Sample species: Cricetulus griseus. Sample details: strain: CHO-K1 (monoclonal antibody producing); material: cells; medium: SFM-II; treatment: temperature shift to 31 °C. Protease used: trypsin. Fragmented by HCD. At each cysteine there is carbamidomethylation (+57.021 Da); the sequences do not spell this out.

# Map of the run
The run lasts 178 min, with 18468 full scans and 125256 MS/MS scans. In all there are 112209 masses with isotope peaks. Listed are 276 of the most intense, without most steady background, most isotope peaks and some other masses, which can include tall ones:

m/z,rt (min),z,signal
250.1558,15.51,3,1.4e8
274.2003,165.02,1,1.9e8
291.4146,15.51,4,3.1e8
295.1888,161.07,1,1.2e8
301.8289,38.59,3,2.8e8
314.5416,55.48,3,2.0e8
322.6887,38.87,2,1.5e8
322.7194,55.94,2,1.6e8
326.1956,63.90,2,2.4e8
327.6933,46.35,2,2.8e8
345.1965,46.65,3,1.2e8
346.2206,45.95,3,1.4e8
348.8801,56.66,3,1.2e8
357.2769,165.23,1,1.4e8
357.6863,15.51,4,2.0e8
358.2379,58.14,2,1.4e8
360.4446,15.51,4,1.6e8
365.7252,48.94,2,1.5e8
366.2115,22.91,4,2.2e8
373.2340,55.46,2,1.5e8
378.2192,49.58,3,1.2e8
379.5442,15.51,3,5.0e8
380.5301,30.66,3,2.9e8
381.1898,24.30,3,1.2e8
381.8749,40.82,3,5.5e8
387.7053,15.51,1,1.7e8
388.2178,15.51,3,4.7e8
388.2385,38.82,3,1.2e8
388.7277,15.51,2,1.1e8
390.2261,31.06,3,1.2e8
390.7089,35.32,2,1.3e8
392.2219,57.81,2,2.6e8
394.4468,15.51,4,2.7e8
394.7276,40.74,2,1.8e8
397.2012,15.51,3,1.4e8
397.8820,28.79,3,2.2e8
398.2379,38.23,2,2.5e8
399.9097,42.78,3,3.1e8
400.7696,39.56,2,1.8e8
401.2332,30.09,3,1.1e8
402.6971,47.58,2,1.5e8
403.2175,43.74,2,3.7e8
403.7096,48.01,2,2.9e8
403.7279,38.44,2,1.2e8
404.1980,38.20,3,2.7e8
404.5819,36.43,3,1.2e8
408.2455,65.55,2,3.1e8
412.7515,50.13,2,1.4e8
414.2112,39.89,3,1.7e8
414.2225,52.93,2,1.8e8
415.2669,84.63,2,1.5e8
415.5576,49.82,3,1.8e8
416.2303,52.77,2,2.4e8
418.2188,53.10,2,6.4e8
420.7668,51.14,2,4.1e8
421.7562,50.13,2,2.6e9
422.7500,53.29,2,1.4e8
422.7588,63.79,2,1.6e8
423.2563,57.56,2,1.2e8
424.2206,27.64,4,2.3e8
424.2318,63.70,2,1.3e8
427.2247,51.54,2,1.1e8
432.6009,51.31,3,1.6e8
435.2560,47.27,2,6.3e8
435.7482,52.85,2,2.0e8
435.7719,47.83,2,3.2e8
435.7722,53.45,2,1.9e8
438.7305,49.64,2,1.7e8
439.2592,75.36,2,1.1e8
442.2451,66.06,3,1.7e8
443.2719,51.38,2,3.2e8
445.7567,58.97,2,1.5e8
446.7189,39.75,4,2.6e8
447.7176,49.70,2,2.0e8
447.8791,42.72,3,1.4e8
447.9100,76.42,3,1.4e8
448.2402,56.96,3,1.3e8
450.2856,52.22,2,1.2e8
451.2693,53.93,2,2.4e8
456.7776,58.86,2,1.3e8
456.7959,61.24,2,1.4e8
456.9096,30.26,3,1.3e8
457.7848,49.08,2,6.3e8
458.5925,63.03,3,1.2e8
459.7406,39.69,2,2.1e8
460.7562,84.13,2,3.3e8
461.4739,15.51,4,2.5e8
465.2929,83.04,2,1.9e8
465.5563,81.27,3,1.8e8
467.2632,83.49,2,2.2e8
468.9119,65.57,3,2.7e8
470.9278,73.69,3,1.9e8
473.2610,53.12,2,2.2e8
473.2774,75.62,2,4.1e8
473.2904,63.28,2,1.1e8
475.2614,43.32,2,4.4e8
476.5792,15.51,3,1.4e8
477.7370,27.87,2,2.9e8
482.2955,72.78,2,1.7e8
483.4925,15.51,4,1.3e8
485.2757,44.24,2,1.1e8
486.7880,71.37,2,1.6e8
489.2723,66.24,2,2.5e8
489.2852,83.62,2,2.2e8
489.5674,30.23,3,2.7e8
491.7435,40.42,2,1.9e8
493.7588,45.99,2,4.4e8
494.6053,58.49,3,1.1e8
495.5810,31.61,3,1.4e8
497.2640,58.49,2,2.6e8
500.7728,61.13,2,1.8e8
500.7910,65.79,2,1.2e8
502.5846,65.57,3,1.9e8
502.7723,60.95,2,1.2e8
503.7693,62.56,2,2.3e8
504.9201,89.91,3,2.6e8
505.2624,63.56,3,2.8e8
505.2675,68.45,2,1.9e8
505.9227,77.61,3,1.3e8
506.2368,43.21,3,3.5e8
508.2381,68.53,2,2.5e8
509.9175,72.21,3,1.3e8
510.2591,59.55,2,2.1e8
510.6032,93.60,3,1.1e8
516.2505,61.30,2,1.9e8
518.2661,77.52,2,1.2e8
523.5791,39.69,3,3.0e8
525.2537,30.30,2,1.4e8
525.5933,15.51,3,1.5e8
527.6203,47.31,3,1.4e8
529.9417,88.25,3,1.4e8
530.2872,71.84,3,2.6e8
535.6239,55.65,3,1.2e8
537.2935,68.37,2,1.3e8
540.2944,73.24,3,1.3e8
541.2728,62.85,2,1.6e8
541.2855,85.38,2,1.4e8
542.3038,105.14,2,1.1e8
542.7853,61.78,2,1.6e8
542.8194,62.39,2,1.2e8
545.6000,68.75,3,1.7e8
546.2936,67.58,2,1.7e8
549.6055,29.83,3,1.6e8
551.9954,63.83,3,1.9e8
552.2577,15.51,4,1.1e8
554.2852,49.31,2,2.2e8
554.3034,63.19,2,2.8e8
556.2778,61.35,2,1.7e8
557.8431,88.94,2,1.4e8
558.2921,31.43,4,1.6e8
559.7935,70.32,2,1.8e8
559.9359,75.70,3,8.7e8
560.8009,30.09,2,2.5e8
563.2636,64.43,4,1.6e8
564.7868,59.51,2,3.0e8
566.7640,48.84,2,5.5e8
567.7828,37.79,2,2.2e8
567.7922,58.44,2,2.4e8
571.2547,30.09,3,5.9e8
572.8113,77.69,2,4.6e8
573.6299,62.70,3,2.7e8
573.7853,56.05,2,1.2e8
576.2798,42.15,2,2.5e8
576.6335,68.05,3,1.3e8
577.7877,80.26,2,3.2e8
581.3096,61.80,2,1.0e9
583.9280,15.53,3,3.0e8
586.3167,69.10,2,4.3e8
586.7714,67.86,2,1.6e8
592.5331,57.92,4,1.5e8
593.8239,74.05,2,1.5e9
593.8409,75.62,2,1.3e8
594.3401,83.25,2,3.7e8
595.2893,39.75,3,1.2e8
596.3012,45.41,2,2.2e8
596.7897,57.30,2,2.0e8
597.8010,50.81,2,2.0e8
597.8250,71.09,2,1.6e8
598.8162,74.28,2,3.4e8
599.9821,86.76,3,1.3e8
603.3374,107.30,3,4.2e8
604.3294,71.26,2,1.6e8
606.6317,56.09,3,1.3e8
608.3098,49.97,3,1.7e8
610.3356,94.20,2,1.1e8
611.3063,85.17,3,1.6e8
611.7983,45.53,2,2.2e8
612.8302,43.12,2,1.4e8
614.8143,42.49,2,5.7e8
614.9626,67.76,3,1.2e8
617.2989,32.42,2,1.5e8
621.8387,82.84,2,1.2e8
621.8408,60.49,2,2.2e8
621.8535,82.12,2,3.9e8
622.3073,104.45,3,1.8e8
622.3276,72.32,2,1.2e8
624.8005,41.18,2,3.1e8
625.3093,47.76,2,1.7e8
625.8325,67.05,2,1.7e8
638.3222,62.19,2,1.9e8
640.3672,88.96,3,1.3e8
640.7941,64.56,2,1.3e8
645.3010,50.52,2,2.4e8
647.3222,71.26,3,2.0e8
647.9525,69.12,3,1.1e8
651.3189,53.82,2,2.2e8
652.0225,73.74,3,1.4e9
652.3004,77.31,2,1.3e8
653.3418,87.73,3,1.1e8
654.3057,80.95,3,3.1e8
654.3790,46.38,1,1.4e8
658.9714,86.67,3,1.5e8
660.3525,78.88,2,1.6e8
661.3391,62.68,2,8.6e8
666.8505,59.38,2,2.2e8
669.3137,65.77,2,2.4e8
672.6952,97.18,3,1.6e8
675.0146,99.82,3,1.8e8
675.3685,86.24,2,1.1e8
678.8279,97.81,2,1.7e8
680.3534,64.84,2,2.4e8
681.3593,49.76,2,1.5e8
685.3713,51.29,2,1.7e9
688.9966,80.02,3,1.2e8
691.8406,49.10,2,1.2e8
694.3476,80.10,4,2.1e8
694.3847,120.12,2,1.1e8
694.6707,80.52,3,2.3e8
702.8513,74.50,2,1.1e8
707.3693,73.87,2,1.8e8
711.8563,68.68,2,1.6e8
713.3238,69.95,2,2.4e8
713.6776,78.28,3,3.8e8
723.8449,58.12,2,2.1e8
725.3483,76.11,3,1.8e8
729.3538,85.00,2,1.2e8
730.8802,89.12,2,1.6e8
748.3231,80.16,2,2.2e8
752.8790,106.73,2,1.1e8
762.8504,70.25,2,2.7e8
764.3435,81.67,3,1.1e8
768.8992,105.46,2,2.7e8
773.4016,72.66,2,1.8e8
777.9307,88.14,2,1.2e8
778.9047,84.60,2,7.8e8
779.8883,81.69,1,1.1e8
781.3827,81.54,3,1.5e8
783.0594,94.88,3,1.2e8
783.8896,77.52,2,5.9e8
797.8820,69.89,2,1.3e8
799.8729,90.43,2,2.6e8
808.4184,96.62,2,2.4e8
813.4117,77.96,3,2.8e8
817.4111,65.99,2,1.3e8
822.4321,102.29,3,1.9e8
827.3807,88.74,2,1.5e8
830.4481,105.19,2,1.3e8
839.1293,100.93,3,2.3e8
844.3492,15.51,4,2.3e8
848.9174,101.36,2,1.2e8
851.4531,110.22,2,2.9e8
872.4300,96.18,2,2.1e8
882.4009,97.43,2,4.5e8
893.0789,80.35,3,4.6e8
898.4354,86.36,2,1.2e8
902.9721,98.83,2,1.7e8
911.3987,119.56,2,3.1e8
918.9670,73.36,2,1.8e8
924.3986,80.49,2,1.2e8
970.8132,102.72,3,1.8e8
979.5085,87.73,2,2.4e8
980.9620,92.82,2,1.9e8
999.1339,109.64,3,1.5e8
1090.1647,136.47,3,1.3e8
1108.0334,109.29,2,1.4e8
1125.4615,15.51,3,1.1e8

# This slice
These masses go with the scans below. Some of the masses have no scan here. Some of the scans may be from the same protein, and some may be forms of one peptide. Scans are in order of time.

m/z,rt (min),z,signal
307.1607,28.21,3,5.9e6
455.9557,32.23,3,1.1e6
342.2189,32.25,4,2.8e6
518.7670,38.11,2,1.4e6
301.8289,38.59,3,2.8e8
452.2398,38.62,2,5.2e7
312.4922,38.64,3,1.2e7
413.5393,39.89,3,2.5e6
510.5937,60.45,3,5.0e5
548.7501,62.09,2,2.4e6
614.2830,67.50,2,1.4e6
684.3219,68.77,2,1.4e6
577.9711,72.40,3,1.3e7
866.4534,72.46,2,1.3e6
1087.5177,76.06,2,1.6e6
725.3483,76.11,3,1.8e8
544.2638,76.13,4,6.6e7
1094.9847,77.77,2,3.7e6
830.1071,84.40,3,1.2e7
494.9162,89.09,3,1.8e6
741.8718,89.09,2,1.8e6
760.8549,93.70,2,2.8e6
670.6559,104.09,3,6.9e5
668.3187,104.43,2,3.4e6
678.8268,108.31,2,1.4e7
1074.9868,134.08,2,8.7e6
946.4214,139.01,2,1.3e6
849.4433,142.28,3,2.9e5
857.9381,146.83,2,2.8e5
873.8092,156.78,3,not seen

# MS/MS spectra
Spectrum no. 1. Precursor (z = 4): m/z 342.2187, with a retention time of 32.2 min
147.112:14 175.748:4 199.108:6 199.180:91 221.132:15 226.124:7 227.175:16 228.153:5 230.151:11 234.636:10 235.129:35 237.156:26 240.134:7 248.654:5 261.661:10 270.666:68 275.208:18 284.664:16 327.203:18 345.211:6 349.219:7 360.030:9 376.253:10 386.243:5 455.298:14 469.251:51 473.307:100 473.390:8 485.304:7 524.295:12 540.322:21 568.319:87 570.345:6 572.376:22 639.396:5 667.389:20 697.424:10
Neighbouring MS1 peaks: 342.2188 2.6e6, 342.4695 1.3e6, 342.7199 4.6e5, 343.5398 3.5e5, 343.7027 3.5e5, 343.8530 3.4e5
Peak annotations: 147.11 y(1)+ +K, 275.21 y(2)+ +K, 376.25 y(3)+ +T, 473.31 y(4)+ +P, 237.16 y(4)++, 572.38 y(5)+ +V, 570.35 y(10)++, 227.18 b(2)+ +LI, 455.30 y(4)-H2O+, 228.15 y(4)-H2O++, 199.18 a(2)+, 199.11 internal PT, 230.15 internal TK, 327.20 internal PTK, 469.25 internal PRNT, 568.32 internal PRNTV, 667.39 internal PRNTVV
Proposed peptide: LIPRNTVVPTKK, probability 99%

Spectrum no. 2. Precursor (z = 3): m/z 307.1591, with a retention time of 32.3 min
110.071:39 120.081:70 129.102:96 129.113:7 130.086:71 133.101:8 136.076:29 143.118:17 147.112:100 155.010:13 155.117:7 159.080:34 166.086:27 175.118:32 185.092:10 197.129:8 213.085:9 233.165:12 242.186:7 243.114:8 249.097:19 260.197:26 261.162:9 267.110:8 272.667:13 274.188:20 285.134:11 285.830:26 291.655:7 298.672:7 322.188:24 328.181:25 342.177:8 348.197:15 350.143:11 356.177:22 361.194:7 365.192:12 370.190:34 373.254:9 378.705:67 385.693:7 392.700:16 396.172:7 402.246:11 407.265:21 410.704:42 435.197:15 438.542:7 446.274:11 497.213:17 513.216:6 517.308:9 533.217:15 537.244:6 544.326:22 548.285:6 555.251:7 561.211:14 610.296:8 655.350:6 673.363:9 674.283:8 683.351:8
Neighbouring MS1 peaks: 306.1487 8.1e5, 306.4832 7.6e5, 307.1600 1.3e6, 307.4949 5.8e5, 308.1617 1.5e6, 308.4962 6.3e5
Peak annotations: 147.11 y(1)+ +K, 260.20 y(2)+ +I, 407.27 y(3)+ +F, 544.33 y(4)+ +H, 272.67 y(4)++, 673.36 y(5)+ +E, 410.70 y(6)++ +M(ox), 513.22 b(4)+, 129.10 y(1)-H2O+, 130.09 y(1)-NH3+, 242.19 y(2)-H2O+, 655.35 y(5)-H2O+, 328.18 y(5)-H2O++, 378.71 y(6)-CH4SO++, 285.83 p-CH4SO+++, 561.21 internal M(ox)EHF, 110.07 immonium H, 120.08 immonium F
Proposed peptide: VM(ox)EHFIK, probability 99%

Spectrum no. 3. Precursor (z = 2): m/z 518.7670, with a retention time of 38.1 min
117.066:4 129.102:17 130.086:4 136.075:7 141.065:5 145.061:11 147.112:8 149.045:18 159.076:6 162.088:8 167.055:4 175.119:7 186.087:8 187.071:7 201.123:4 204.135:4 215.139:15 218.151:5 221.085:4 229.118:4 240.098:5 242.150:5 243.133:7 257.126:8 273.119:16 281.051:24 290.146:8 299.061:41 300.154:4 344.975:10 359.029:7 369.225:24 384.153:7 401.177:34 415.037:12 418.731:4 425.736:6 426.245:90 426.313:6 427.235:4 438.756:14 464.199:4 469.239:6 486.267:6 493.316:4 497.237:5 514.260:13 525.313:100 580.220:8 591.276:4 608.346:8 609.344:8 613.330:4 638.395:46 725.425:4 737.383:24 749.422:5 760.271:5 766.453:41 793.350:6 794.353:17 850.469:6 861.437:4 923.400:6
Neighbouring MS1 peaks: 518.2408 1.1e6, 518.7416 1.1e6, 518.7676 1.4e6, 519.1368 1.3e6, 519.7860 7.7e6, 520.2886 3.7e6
Peak annotations: 147.11 y(1)+ +K, 218.15 y(2)+ +A, 493.32 y(4)+ +FK, 608.35 y(5)+ +D, 737.38 y(6)+ +E, 850.47 y(7)+ +I, 425.74 y(7)++, 187.07 b(2)+ +AD, 300.15 b(3)+ +I, 129.10 y(1)-H2O+, 130.09 y(1)-NH3+, 201.12 y(2)-NH3+, 159.08 a(2)+
Proposed peptide: ADIEDFKAK, probability 85% / something unlisted, probability 15%

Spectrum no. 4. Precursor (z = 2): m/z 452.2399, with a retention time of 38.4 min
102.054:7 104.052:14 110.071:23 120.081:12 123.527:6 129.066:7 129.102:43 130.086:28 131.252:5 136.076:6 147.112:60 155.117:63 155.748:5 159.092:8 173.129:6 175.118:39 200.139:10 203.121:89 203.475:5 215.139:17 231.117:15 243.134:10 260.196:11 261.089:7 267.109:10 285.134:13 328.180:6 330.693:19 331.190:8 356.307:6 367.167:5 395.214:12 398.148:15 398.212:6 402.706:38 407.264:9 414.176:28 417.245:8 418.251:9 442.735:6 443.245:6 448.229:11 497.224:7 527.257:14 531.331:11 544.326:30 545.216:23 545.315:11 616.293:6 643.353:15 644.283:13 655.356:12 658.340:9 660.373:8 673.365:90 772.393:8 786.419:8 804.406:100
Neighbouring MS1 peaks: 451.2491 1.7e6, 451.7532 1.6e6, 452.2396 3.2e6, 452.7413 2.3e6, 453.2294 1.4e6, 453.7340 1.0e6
Compared with scan 2, the neutral mass is about 15.99 Da lighter. Shared peaks include scan 2's y(1)+, y(2)+, y(3)+, y(4)+ and y(5)+. Moved by the same mass, divided by the ion's charge: scan 2's y(6)++ to 402.71.
Peak annotations: 147.11 y(1)+ +K, 260.20 y(2)+ +I, 407.26 y(3)+ +F, 544.33 y(4)+ +H, 673.37 y(5)+ +E, 804.41 y(6)+ +M, 402.71 y(6)++, 231.12 b(2)+ +VM, 644.28 b(5)+ +EHF, 129.10 y(1)-H2O+, 130.09 y(1)-NH3+, 655.36 y(5)-H2O+, 328.18 y(5)-H2O++, 203.12 a(2)+, 616.29 a(5)+, 261.09 internal ME, 267.11 internal EH, 285.13 internal HF, 398.15 internal MEH, 414.18 internal EHF, 527.26 internal EHFI, 545.22 internal MEHF, 102.05 immonium E, 104.05 immonium M, 110.07 immonium H, 120.08 immonium F
Proposed peptide: VMEHFIK, probability 99%

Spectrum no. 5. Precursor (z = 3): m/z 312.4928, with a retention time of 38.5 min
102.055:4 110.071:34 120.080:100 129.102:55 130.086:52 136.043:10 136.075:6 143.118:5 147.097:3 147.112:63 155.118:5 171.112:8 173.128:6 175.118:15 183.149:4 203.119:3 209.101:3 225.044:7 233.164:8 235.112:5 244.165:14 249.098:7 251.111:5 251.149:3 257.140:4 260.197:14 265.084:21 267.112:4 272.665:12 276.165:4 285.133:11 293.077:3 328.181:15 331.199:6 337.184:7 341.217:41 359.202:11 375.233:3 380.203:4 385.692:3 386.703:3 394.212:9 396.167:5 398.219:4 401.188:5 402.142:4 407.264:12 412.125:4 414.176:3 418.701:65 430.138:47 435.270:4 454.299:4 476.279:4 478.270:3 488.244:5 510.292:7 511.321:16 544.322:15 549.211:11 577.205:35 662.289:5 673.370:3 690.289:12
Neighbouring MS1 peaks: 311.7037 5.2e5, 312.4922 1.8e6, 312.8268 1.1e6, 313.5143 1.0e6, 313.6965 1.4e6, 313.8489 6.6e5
Compared with scan 4, this peptide measures about 31.99 Da heavier. Recurring here: scan 4's y(1)+, y(2)+, y(3)+, y(4)+ and y(5)+. Moved by the same mass, divided by the ion's charge: scan 4's y(6)++ to 418.70.
Peak annotations: 147.11 y(1)+ +K, 260.20 y(2)+ +I, 407.26 y(3)+ +F, 544.32 y(4)+ +H, 272.67 y(4)++, 673.37 y(5)+ +E, 337.18 y(5)++, 418.70 y(6)++ +M(diox), 129.10 y(1)-H2O+, 130.09 y(1)-NH3+, 328.18 y(5)-H2O++, 235.11 a(2)+, 257.14 internal HF-CO, 265.08 internal M(diox)E-CO, 285.13 internal HF, 293.08 internal M(diox)E, 396.17 internal EHF-H2O, 398.22 internal HFI, 412.13 internal M(diox)EH-H2O, 414.18 internal EHF, 430.14 internal M(diox)EH, 577.21 internal M(diox)EHF, 102.06 immonium E, 110.07 immonium H, 120.08 immonium F
Proposed peptide: VM(diox)EHFIK, probability 90%

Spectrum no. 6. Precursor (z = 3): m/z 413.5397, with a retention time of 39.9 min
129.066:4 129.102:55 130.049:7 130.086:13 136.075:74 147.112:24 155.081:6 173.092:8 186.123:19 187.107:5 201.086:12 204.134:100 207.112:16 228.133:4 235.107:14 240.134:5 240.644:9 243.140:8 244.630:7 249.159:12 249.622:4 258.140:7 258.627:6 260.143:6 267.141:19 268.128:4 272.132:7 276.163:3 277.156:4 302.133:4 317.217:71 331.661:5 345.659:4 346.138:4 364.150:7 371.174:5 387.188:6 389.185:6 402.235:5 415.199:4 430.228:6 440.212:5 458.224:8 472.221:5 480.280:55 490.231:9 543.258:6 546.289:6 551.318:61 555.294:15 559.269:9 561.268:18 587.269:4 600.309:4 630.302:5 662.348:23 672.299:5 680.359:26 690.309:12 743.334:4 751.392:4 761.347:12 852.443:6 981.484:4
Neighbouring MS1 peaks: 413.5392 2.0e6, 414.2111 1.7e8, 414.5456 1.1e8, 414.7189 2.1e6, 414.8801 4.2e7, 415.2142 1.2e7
Peak annotations: none made
Proposed peptide: no confident match

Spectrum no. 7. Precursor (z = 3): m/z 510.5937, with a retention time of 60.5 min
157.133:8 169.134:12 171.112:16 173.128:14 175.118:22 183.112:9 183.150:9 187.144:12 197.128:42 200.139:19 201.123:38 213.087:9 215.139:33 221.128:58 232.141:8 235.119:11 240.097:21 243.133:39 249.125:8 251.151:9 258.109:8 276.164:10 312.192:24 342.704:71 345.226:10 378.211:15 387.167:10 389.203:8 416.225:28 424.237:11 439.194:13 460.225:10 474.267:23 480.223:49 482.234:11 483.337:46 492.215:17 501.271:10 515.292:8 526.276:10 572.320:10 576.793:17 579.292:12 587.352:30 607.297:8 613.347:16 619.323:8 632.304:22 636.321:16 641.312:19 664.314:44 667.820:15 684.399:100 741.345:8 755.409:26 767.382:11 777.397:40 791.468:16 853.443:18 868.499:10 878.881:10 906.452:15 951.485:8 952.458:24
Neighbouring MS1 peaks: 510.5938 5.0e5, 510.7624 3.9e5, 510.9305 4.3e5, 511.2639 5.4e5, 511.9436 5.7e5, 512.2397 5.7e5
Peak annotations: 175.12 y(1)+ +R, 276.16 y(2)+ +T, 613.35 y(5)+ +SLH, 755.41 y(7)+ +AA, 378.21 y(7)++, 868.50 y(8)+ +L, 572.32 y(10)++ +QF, 258.11 b(2)+ +EQ, 240.10 b(2)-H2O+
Proposed peptide: EQEQFLAASLHTR, probability 85% / something unlisted, probability 15%

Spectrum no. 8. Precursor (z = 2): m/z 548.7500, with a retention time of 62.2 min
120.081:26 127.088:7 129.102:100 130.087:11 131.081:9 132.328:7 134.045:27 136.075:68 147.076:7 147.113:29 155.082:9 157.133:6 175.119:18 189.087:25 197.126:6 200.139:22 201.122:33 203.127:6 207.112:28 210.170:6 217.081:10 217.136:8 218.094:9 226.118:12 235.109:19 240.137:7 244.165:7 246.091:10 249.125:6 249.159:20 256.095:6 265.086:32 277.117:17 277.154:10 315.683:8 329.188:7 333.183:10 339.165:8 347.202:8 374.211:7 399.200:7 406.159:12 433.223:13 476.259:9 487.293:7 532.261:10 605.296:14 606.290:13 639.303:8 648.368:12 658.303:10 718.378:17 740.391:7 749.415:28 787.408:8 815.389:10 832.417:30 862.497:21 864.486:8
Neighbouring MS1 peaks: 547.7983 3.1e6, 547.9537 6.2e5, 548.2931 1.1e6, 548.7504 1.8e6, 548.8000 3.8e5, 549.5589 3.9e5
Peak annotations: 134.05 y(1)+ +D, 265.09 y(2)+ +M, 200.14 b(2)+ +AK, 347.20 b(3)+ +F, 476.26 b(4)+ +E, 605.30 b(5)+ +E, 718.38 b(6)+ +L, 832.42 b(7)+ +N, 815.39 b(7)-NH3+, 406.16 internal FEE, 120.08 immonium F
Proposed peptide: AKFEELNMD, probability 99%

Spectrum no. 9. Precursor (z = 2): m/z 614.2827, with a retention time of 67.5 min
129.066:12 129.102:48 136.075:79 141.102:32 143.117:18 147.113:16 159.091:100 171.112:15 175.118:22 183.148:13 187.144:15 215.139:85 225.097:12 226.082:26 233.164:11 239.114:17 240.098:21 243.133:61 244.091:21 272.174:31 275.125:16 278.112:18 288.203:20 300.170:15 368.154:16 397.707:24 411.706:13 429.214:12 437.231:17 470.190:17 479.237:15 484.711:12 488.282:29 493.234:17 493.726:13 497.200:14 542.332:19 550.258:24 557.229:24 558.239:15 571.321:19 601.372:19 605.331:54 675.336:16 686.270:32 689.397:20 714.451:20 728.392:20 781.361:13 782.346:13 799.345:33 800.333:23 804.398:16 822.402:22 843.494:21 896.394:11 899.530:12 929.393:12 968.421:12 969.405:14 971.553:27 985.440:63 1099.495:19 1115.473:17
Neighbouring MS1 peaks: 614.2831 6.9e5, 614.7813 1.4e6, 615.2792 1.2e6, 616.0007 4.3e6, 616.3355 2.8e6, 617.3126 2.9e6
Peak annotations: 557.23 y(5)+, 686.27 y(6)+ +E, 799.35 y(7)+ +L, 985.44 y(8)+ +W, 243.13 b(2)+ +IE, 429.21 b(3)+ +W, 968.42 y(8)-NH3+, 484.71 y(8)-NH3++, 215.14 a(2)+, 159.09 immonium W
Proposed peptide: IEWLESHQDA, probability 70% / something unlisted, probability 30%

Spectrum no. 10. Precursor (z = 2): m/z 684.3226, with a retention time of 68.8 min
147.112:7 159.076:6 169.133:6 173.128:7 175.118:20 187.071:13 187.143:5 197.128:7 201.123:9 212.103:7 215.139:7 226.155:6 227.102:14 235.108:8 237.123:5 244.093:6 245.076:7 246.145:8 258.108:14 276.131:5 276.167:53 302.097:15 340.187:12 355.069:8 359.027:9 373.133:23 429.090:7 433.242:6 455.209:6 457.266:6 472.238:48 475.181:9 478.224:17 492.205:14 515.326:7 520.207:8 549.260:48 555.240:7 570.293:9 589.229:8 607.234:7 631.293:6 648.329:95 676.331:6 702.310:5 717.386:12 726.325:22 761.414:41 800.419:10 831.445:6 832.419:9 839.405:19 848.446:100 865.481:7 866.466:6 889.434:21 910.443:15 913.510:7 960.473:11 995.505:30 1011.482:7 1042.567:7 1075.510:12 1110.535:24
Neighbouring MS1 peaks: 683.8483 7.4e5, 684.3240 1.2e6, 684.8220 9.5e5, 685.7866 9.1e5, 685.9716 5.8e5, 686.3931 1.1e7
Peak annotations: 175.12 y(1)+ +R, 276.17 y(2)+ +T, 478.22 y(4)+ +SD, 549.26 y(5)+ +A, 648.33 y(6)+ +V, 761.41 y(7)+ +I, 848.45 y(8)+ +S, 995.51 y(9)+ +F, 1110.54 y(10)+ +D, 258.11 b(3)+ +AGE, 373.13 b(4)+ +D, 520.21 b(5)+ +F, 607.23 b(6)+ +S, 589.23 b(6)-H2O+, 702.31 b(7)-H2O+, 492.21 a(5)+, 159.08 internal AS, 173.13 internal SI-CO, 187.07 internal GE, 201.12 internal SI, 235.11 internal FS, 245.08 internal ED, 302.10 internal GED
Proposed peptide: AGEDFSIVASDTR, probability 99%

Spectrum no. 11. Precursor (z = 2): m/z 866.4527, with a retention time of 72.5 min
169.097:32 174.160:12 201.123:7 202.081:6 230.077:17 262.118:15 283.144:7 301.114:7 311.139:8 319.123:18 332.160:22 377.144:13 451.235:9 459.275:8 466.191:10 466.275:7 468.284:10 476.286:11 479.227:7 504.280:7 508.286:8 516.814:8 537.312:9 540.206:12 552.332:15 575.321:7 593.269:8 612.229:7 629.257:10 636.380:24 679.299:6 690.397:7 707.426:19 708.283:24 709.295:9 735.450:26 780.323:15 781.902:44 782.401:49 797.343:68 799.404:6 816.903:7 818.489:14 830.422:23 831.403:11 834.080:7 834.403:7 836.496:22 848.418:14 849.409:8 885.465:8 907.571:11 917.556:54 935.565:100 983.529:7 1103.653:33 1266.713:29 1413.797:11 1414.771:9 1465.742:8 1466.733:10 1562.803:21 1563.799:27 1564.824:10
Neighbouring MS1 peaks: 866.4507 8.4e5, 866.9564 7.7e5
Peak annotations: 319.12 y(3)+ +NDA, 466.19 y(4)+ +F, 629.26 y(5)+ +Y, 797.34 y(7)+ +PA, 466.28 b(4)+, 537.31 b(5)+ +A, 636.38 b(6)+ +V, 735.45 b(7)+ +V, 836.50 b(8)+ +T, 935.57 b(9)+ +V, 468.28 b(9)++, 516.81 b(10)++ +P, 1103.65 b(11)+ +A, 552.33 b(11)++, 1266.71 b(12)+ +Y, 1413.80 b(13)+ +F, 301.11 y(3)-H2O+, 612.23 y(5)-NH3+, 780.32 y(7)-NH3+, 818.49 b(8)-H2O+, 917.56 b(9)-H2O+, 459.28 b(9)-H2O++, 907.57 a(9)+, 169.10 internal PA, 201.12 internal VT, 202.08 internal ND-CO, 230.08 internal ND, 262.12 internal FN, 283.14 internal YF-CO, 311.14 internal YF, 332.16 internal PAY, 377.14 internal FND, 479.23 internal PAYF, 540.21 internal YFND, 593.27 internal PAYFN
Proposed peptide: KVTHAVVTVPAYFNDA, probability 99%

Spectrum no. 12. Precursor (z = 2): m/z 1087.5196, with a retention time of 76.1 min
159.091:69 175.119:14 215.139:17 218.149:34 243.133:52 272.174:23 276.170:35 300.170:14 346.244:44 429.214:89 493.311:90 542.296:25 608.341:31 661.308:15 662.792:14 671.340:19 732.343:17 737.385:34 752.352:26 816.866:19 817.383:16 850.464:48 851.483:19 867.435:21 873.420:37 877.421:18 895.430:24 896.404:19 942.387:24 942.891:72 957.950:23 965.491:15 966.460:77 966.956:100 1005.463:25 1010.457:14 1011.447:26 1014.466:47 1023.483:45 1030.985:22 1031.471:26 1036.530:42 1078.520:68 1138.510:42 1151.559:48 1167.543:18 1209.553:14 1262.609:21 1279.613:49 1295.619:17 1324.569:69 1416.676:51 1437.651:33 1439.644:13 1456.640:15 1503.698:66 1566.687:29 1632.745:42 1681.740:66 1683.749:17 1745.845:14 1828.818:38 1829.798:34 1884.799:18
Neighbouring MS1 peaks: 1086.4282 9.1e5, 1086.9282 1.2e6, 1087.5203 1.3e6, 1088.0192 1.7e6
Against scan 3, the neutral mass is about 1137.51 Da heavier. Recurring here: scan 3's y(2)+, y(4)+, y(5)+, y(6)+ and y(7)+. Moved by the same mass: scan 3's b(2)+ to 1324.57 (b(11)+ here), b(3)+ to 1437.65 (b(12)+ here).
Peak annotations: 218.15 y(2)+ +AK, 346.24 y(3)+ +K, 493.31 y(4)+ +F, 608.34 y(5)+ +D, 737.39 y(6)+ +E, 850.46 y(7)+ +I, 965.49 y(8)+ +D, 1036.53 y(9)+ +A, 1151.56 y(10)+ +D, 1279.61 y(11)+ +Q, 1416.68 y(12)+ +H, 1503.70 y(13)+ +S, 752.35 y(13)++, 1632.75 y(14)+ +E, 816.87 y(14)++, 1745.85 y(15)+ +L, 873.42 y(15)++, 966.46 y(16)++ +W, 1030.99 y(17)++ +E, 243.13 b(2)+ +IE, 429.21 b(3)+ +W, 542.30 b(4)+ +L, 671.34 b(5)+ +E, 895.43 b(7)+ +SH, 1023.48 b(8)+ +Q, 1138.51 b(9)+ +D, 1209.55 b(10)+ +A, 1324.57 b(11)+ +D, 662.79 b(11)++, 1437.65 b(12)+ +I, 1566.69 b(13)+ +E, 1681.74 b(14)+ +D, 1828.82 b(15)+ +F, 1014.47 b(17)++ +KA, 1262.61 y(11)-NH3+, 957.95 y(16)-NH3++, 877.42 b(7)-H2O+, 1005.46 b(8)-H2O+, 215.14 a(2)+, 867.44 a(7)+, 1078.52 p-H2O++, 272.17 internal WL-CO, 276.17 internal FK, 300.17 internal WL, 159.09 immonium W, 966.96 y(16)++ isotope
Proposed peptide: IEWLESHQDADIEDFKAK, probability 99%

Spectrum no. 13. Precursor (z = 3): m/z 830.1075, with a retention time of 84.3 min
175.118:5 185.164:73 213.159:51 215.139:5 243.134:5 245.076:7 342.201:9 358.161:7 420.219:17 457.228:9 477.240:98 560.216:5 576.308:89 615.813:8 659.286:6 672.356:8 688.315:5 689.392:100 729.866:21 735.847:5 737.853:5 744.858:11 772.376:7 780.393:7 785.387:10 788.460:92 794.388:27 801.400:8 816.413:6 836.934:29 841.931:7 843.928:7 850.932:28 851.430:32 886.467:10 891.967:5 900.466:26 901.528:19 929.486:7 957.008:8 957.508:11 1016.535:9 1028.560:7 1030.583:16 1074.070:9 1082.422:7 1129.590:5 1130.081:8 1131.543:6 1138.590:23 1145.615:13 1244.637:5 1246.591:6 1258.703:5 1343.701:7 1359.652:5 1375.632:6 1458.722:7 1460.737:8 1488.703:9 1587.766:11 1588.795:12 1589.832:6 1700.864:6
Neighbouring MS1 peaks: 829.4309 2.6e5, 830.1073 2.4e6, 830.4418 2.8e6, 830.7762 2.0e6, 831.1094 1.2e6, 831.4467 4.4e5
Peak annotations: 175.12 y(1)+ +R, 420.22 y(4)+ +GST, 477.24 y(5)+ +G, 576.31 y(6)+ +V, 689.39 y(7)+ +L, 788.46 y(8)+ +V, 1030.58 y(10)+ +EI, 1145.62 y(11)+ +D, 1258.70 y(12)+ +I, 1016.54 y(19)++, 1074.07 y(20)++ +D, 1138.59 y(21)++ +E, 213.16 b(2)+ +VL, 342.20 b(3)+ +E, 457.23 b(4)+ +D, 659.29 b(6)+ +SD, 772.38 b(7)+ +L, 900.47 b(8)+ +K, 1028.56 b(9)+ +K, 615.81 b(11)++ +SD, 1343.70 b(12)+ +I, 672.36 b(12)++, 1458.72 b(13)+ +D, 729.87 b(13)++, 1587.77 b(14)+ +E, 794.39 b(14)++, 1700.86 b(15)+ +I, 850.93 b(15)++, 957.01 b(17)++ +VL, 785.39 b(14)-H2O++, 841.93 b(15)-H2O++, 185.16 a(2)+, 215.14 internal LE-CO, 243.13 internal LE, 245.08 internal ED, 358.16 internal LED, 851.43 b(15)++ isotope, 957.51 b(17)++ isotope
Proposed peptide: VLEDSDLKKSDIDEIVLVGGSTR, probability 99%

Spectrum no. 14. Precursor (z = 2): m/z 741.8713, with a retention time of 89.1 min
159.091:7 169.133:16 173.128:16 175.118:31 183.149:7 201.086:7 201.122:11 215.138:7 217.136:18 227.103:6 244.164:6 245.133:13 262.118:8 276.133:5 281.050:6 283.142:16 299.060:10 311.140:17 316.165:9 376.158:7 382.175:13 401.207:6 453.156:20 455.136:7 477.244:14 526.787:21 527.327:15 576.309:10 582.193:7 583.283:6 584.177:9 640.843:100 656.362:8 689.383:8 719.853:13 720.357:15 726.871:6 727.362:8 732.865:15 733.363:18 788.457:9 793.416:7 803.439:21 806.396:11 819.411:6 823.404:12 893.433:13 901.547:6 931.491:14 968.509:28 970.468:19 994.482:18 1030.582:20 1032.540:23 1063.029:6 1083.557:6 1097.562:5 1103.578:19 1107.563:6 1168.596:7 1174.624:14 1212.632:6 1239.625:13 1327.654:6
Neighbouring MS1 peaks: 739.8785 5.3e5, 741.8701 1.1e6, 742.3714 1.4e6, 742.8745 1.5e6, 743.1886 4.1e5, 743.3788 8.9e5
Against scan 13, this peptide measures about 1005.57 Da lighter. Recurring here: that scan's y(1)+, y(5)+, y(6)+, y(7)+, y(8)+ and y(10)+. Moved by the same mass: scan 13's b(13)+ to 453.16 (b(4)+ here), b(14)+ to 582.19 (b(5)+ here).
Peak annotations: 175.12 y(1)+ +R, 477.24 y(5)+, 576.31 y(6)+ +V, 689.38 y(7)+ +L, 788.46 y(8)+ +V, 901.55 y(9)+ +I, 1030.58 y(10)+ +E, 453.16 b(4)+, 582.19 b(5)+ +E, 732.87 p-H2O++, 733.36 p-NH3++
Proposed peptide: SDIDEIVLVGGSTR plus a sodium ion in place of a proton (+21.982 Da), site not determined, probability 90%

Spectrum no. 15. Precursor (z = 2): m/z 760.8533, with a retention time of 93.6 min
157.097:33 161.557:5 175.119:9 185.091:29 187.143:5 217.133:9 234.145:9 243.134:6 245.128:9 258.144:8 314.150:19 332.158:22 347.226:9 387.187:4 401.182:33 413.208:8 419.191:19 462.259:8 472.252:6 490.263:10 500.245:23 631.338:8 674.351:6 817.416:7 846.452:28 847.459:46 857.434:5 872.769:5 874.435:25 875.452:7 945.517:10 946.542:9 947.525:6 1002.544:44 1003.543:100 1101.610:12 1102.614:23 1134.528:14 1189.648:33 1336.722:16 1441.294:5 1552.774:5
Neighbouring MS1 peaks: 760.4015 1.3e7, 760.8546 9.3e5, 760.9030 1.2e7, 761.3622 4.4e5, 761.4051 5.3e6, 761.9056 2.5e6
Peak annotations: 175.12 y(1)+ +R, 631.34 y(5)+, 817.42 y(6)+ +W, 874.44 y(7)+ +G, 1134.53 y(9)+ +ME, 258.14 b(3)+ +SGL, 387.19 b(4)+ +E
Proposed peptide: SGLEMEGWEVVER, probability 90%
Likely also present: SPFSVGVSPSLDLSK, charge 2, m/z 760.40; its peaks: 185.09 b(2)+, 234.15 y(2)+, 332.16 b(3)+, 347.23 y(3)+, 419.19 b(4)+, 674.35 b(7)+, 846.45 y(8)+, 945.52 y(9)+, 1002.54 y(10)+, 1101.61 y(11)+

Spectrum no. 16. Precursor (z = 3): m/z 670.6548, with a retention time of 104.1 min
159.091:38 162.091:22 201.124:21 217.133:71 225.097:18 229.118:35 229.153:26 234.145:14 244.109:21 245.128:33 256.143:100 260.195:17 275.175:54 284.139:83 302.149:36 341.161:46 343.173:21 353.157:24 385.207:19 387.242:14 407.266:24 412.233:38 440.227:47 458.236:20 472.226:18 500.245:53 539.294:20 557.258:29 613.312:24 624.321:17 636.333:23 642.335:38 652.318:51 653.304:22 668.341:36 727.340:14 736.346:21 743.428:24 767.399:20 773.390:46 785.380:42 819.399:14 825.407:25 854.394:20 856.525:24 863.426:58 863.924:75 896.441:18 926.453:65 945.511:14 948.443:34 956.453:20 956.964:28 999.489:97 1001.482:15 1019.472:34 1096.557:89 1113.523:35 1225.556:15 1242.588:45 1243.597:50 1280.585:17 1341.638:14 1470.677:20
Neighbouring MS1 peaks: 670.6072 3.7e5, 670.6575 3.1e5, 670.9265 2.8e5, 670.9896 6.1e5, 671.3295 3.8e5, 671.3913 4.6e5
Peak annotations: none made
Proposed peptide: unknown

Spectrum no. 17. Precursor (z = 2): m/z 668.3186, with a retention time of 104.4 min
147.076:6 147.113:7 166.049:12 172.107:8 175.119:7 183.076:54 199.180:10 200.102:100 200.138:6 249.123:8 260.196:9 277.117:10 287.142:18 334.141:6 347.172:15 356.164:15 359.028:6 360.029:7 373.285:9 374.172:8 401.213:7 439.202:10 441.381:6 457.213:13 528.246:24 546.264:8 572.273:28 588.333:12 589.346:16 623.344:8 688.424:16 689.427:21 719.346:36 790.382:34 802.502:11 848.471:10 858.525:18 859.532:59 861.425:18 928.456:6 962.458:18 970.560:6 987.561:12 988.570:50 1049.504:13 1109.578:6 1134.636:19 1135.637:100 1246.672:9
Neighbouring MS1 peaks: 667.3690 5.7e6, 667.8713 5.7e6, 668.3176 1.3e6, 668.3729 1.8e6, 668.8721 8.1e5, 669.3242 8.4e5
Peak annotations: 175.12 y(1)+ +R, 401.21 y(3)+ +PE, 572.27 y(5)+ +GN, 719.35 y(6)+ +F, 790.38 y(7)+ +A, 861.43 y(8)+ +A, 962.46 y(9)+ +T, 1049.50 y(10)+ +S, 287.14 b(2)+ +(ac)-ML, 374.17 b(3)+ +S, 546.26 b(5)+ +TA, 356.16 b(3)-H2O+, 457.21 b(4)-H2O+, 528.25 b(5)-H2O+, 347.17 internal AAFG
Proposed peptide: (ac)-MLSTAAFGNPER, probability 99%

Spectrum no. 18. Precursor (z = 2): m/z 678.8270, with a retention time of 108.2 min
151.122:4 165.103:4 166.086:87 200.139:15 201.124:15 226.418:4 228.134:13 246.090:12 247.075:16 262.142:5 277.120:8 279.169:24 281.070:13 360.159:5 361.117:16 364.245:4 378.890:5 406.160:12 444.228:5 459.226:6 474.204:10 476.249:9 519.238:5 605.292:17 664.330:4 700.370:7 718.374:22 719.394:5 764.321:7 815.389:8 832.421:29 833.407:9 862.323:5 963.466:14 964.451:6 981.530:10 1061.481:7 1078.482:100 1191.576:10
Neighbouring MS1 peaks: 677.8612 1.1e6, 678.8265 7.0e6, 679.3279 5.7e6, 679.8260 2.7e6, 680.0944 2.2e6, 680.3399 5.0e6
Compared with scan 8, the neutral mass is about 260.15 Da heavier. The peaks in common include scan 8's b(2)+, b(4)+, b(5)+, b(6)+ and b(7)+.
Peak annotations: 166.09 y(1)+ +F, 279.17 y(2)+ +L, 200.14 b(2)+ +AK, 476.25 b(4)+ +FE, 605.29 b(5)+ +E, 718.37 b(6)+ +L, 832.42 b(7)+ +N, 963.47 b(8)+ +M, 1078.48 b(9)+ +D, 1191.58 b(10)+ +L, 459.23 b(4)-NH3+, 700.37 b(6)-H2O+, 815.39 b(7)-NH3+, 228.13 internal LN, 246.09 internal NM, 247.08 internal MD, 277.12 internal FE, 360.16 internal MDL, 361.12 internal NMD, 406.16 internal FEE, 474.20 internal LNMD
Proposed peptide: AKFEELNMDLF, probability 99%

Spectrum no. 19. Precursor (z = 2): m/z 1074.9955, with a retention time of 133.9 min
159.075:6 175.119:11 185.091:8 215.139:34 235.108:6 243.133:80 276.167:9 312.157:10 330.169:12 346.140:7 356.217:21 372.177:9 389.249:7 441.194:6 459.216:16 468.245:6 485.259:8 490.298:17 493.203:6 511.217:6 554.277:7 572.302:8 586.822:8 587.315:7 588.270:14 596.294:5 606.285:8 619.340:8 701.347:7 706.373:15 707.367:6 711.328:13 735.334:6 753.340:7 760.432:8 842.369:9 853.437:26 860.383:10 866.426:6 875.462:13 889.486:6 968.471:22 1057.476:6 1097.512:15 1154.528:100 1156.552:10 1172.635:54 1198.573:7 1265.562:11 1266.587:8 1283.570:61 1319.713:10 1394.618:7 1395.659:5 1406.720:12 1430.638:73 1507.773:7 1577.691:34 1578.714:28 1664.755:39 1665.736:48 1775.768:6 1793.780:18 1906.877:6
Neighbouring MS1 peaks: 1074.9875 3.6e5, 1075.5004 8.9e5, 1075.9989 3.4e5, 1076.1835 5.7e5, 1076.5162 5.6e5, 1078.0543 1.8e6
Peak annotations: 175.12 y(1)+ +R, 276.17 y(2)+ +T, 389.25 y(3)+ +L, 490.30 y(4)+ +T, 619.34 y(5)+ +E, 706.37 y(6)+ +S, 853.44 y(7)+ +F, 968.47 y(8)+ +D, 1097.51 y(9)+ +E, 1154.53 y(10)+ +G, 1283.57 y(11)+ +E, 1430.64 y(12)+ +F, 1664.76 y(14)+ +SF, 1793.78 y(15)+ +E, 1906.88 y(16)+ +I, 243.13 b(2)+ +IE, 356.22 b(3)+ +I, 485.26 b(4)+ +E, 866.43 b(7)+ +SFF, 1265.56 y(11)-H2O+, 1775.77 y(15)-H2O+, 554.28 b(5)-H2O+, 701.35 b(6)-H2O+, 215.14 a(2)+, 235.11 internal SF, 372.18 internal EIE, 511.22 internal ESFF
Proposed peptide: IEIESFFEGEDFSETLTR, probability 99%
Likely also present: TLSCPATEPQIEQDFTSFPSIDLQQMLK, charge 3, m/z 1075.51; its peaks: 760.43 y(6)+, 860.38 b(8)+, 875.46 y(7)+, 1172.64 y(10)+, 1198.57 b(11)+, 1507.77 y(13)+

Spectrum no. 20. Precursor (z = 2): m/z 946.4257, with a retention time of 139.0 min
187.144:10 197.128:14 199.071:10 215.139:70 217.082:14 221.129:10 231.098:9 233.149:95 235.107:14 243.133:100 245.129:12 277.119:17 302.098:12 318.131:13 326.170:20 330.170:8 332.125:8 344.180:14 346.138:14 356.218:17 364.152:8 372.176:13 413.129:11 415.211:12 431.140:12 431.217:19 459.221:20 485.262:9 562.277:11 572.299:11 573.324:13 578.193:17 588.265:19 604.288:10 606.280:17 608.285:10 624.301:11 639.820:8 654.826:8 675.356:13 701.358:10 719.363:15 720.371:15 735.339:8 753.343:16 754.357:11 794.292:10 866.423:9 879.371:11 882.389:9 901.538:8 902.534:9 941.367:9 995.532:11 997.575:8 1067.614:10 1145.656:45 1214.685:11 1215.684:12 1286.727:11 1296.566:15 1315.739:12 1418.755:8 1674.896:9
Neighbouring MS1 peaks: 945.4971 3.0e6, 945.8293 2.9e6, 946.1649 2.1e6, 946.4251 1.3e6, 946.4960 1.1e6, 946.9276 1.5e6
Relative to scan 19, this peptide measures about 257.14 Da lighter. Shared peaks include scan 19's b(2)+, b(3)+, b(4)+ and b(7)+.
Peak annotations: 233.15 y(2)+ +TL, 243.13 b(2)+ +IE, 356.22 b(3)+ +I, 485.26 b(4)+ +E, 572.30 b(5)+ +S, 719.36 b(6)+ +F, 866.42 b(7)+ +F, 1296.57 b(11)+, 344.18 y(3)-H2O+, 431.22 y(4)-H2O+, 879.37 y(8)-H2O+, 701.36 b(6)-H2O+, 215.14 a(2)+, 302.10 internal GED, 318.13 internal SET, 346.14 internal ESF-H2O, 364.15 internal ESF, 372.18 internal EIE, 431.14 internal EGED
Proposed peptide: IEIESFFEGEDFSETL, probability 99%

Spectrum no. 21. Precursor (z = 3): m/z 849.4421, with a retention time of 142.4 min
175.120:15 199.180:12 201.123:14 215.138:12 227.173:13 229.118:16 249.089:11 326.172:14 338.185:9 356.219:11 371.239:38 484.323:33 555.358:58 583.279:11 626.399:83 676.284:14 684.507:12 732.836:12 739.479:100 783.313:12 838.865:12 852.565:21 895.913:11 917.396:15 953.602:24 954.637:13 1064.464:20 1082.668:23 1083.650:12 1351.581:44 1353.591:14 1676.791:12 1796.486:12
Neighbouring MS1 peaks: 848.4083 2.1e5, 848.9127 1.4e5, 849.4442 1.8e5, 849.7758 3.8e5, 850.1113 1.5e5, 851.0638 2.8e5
Peak annotations: 175.12 y(1)+ +R, 371.24 y(3)+ +PV, 484.32 y(4)+ +I, 555.36 y(5)+ +A, 626.40 y(6)+ +A, 739.48 y(7)+ +L, 852.57 y(8)+ +I, 953.60 y(9)+ +T, 1082.67 y(10)+ +E, 227.17 b(2)+ +LL, 356.22 b(3)+ +E, 917.40 b(8)+, 1064.46 b(9)+ +F, 1351.58 b(12)+ +TAD, 199.18 a(2)+, 201.12 internal DL-CO, 215.14 internal TI, 229.12 internal DL
Proposed peptide: LLEQGCTDFTADLETILAAIPVR, probability 99%

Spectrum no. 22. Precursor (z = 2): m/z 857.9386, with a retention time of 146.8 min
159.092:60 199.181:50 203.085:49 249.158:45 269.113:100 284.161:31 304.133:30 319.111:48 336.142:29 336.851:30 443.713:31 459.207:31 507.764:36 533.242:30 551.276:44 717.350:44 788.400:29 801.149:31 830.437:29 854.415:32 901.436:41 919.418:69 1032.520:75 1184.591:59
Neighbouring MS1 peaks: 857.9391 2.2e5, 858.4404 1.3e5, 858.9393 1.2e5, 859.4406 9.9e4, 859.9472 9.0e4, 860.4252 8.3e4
Peak annotations: 269.11 y(2)+ +YS, 203.09 b(2)+ +AM, 304.13 b(3)+ +T, 533.24 b(6)+ +TGA, 788.40 b(9)+ +IAA, 1032.52 b(11)+ +ML, 901.44 b(10)-H2O+
Proposed peptide: AMTTGAIAAMLSTILYS, probability 90%

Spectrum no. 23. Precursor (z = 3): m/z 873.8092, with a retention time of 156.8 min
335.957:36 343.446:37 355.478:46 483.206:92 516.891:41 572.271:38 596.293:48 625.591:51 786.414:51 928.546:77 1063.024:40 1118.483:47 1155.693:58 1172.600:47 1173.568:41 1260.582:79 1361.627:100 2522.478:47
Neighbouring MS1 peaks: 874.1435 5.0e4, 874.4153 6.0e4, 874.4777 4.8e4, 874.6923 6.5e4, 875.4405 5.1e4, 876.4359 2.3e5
Peak annotations: 928.55 y(8)+, 1155.69 y(10)+ +NI, 483.21 b(4)+, 596.29 b(5)+ +L
Proposed peptide: (pyro)-QLEELVVEEAEVLNILTQVNVVR, probability 60% / something unlisted, probability 40%

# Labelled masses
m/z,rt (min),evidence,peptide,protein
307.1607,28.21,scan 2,VM(ox)EHFIK,HSPA5
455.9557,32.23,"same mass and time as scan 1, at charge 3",LIPRNTVVPTKK,HSPA5
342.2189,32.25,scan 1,LIPRNTVVPTKK,HSPA5
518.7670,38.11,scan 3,ADIEDFKAK,HSPA5
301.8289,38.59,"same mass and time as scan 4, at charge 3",VMEHFIK,HSPA5
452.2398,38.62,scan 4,VMEHFIK,HSPA5
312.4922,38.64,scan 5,VM(diox)EHFIK,HSPA5
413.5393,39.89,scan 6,not assigned,-
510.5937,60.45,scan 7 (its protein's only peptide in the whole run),EQEQFLAASLHTR,"Rabenosyn, RAB effector (A0A8C2QKE6) (rests on one peptide)"
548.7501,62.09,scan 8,AKFEELNMD,HSPA5
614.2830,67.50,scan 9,IEWLESHQDA (uncertain),"HSPA5, if the peptide is right"
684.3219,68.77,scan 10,AGEDFSIVASDTR,Psmb1
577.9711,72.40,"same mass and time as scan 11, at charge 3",KVTHAVVTVPAYFNDA,HSPA5
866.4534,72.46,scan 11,KVTHAVVTVPAYFNDA,HSPA5
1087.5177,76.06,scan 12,IEWLESHQDADIEDFKAK,HSPA5
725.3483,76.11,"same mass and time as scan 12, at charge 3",IEWLESHQDADIEDFKAK,HSPA5
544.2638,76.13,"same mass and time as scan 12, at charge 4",IEWLESHQDADIEDFKAK,HSPA5
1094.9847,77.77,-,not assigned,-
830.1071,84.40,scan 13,VLEDSDLKKSDIDEIVLVGGSTR,HSPA5
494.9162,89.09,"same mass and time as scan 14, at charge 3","SDIDEIVLVGGSTR plus a sodium ion in place of a proton (+21.982 Da), site not determined",HSPA5
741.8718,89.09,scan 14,SDIDEIVLVGGSTR with a sodium ion in place of a proton (+21.982 Da); the site is not settled,HSPA5
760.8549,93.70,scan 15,SGLEMEGWEVVER,Dnajc11
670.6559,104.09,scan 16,not assigned,-
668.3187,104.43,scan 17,(ac)-MLSTAAFGNPER,Psmb1
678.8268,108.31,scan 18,AKFEELNMDLF,HSPA5
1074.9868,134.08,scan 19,IEIESFFEGEDFSETLTR,HSPA5
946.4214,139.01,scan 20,IEIESFFEGEDFSETL,HSPA5
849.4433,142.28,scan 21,LLEQGCTDFTADLETILAAIPVR,Ddx49
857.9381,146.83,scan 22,AMTTGAIAAMLSTILYS,Psmb1
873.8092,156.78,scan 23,(pyro)-QLEELVVEEAEVLNILTQVNVVR (uncertain),"Ddx49, if the peptide is right"

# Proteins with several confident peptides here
- Scans 1, 2, 3, 4, 5, 8, 11, 12, 13, 14, 18, 19 and 20: 11 peptides of Endoplasmic reticulum chaperone BiP (HSPA5, G3I8R9). These scans cover residues 164-179, 262-268, 307-335, 345-367, 436-447 and 602-619 of its 654 residues. Scan 9 may belong here too.
- Scans 10, 17 and 22: 3 peptides of Proteasome subunit beta (Psmb1, A0A8C2LRC0). These scans cover residues 1-12, 43-55 and 109-125 of its 240 residues.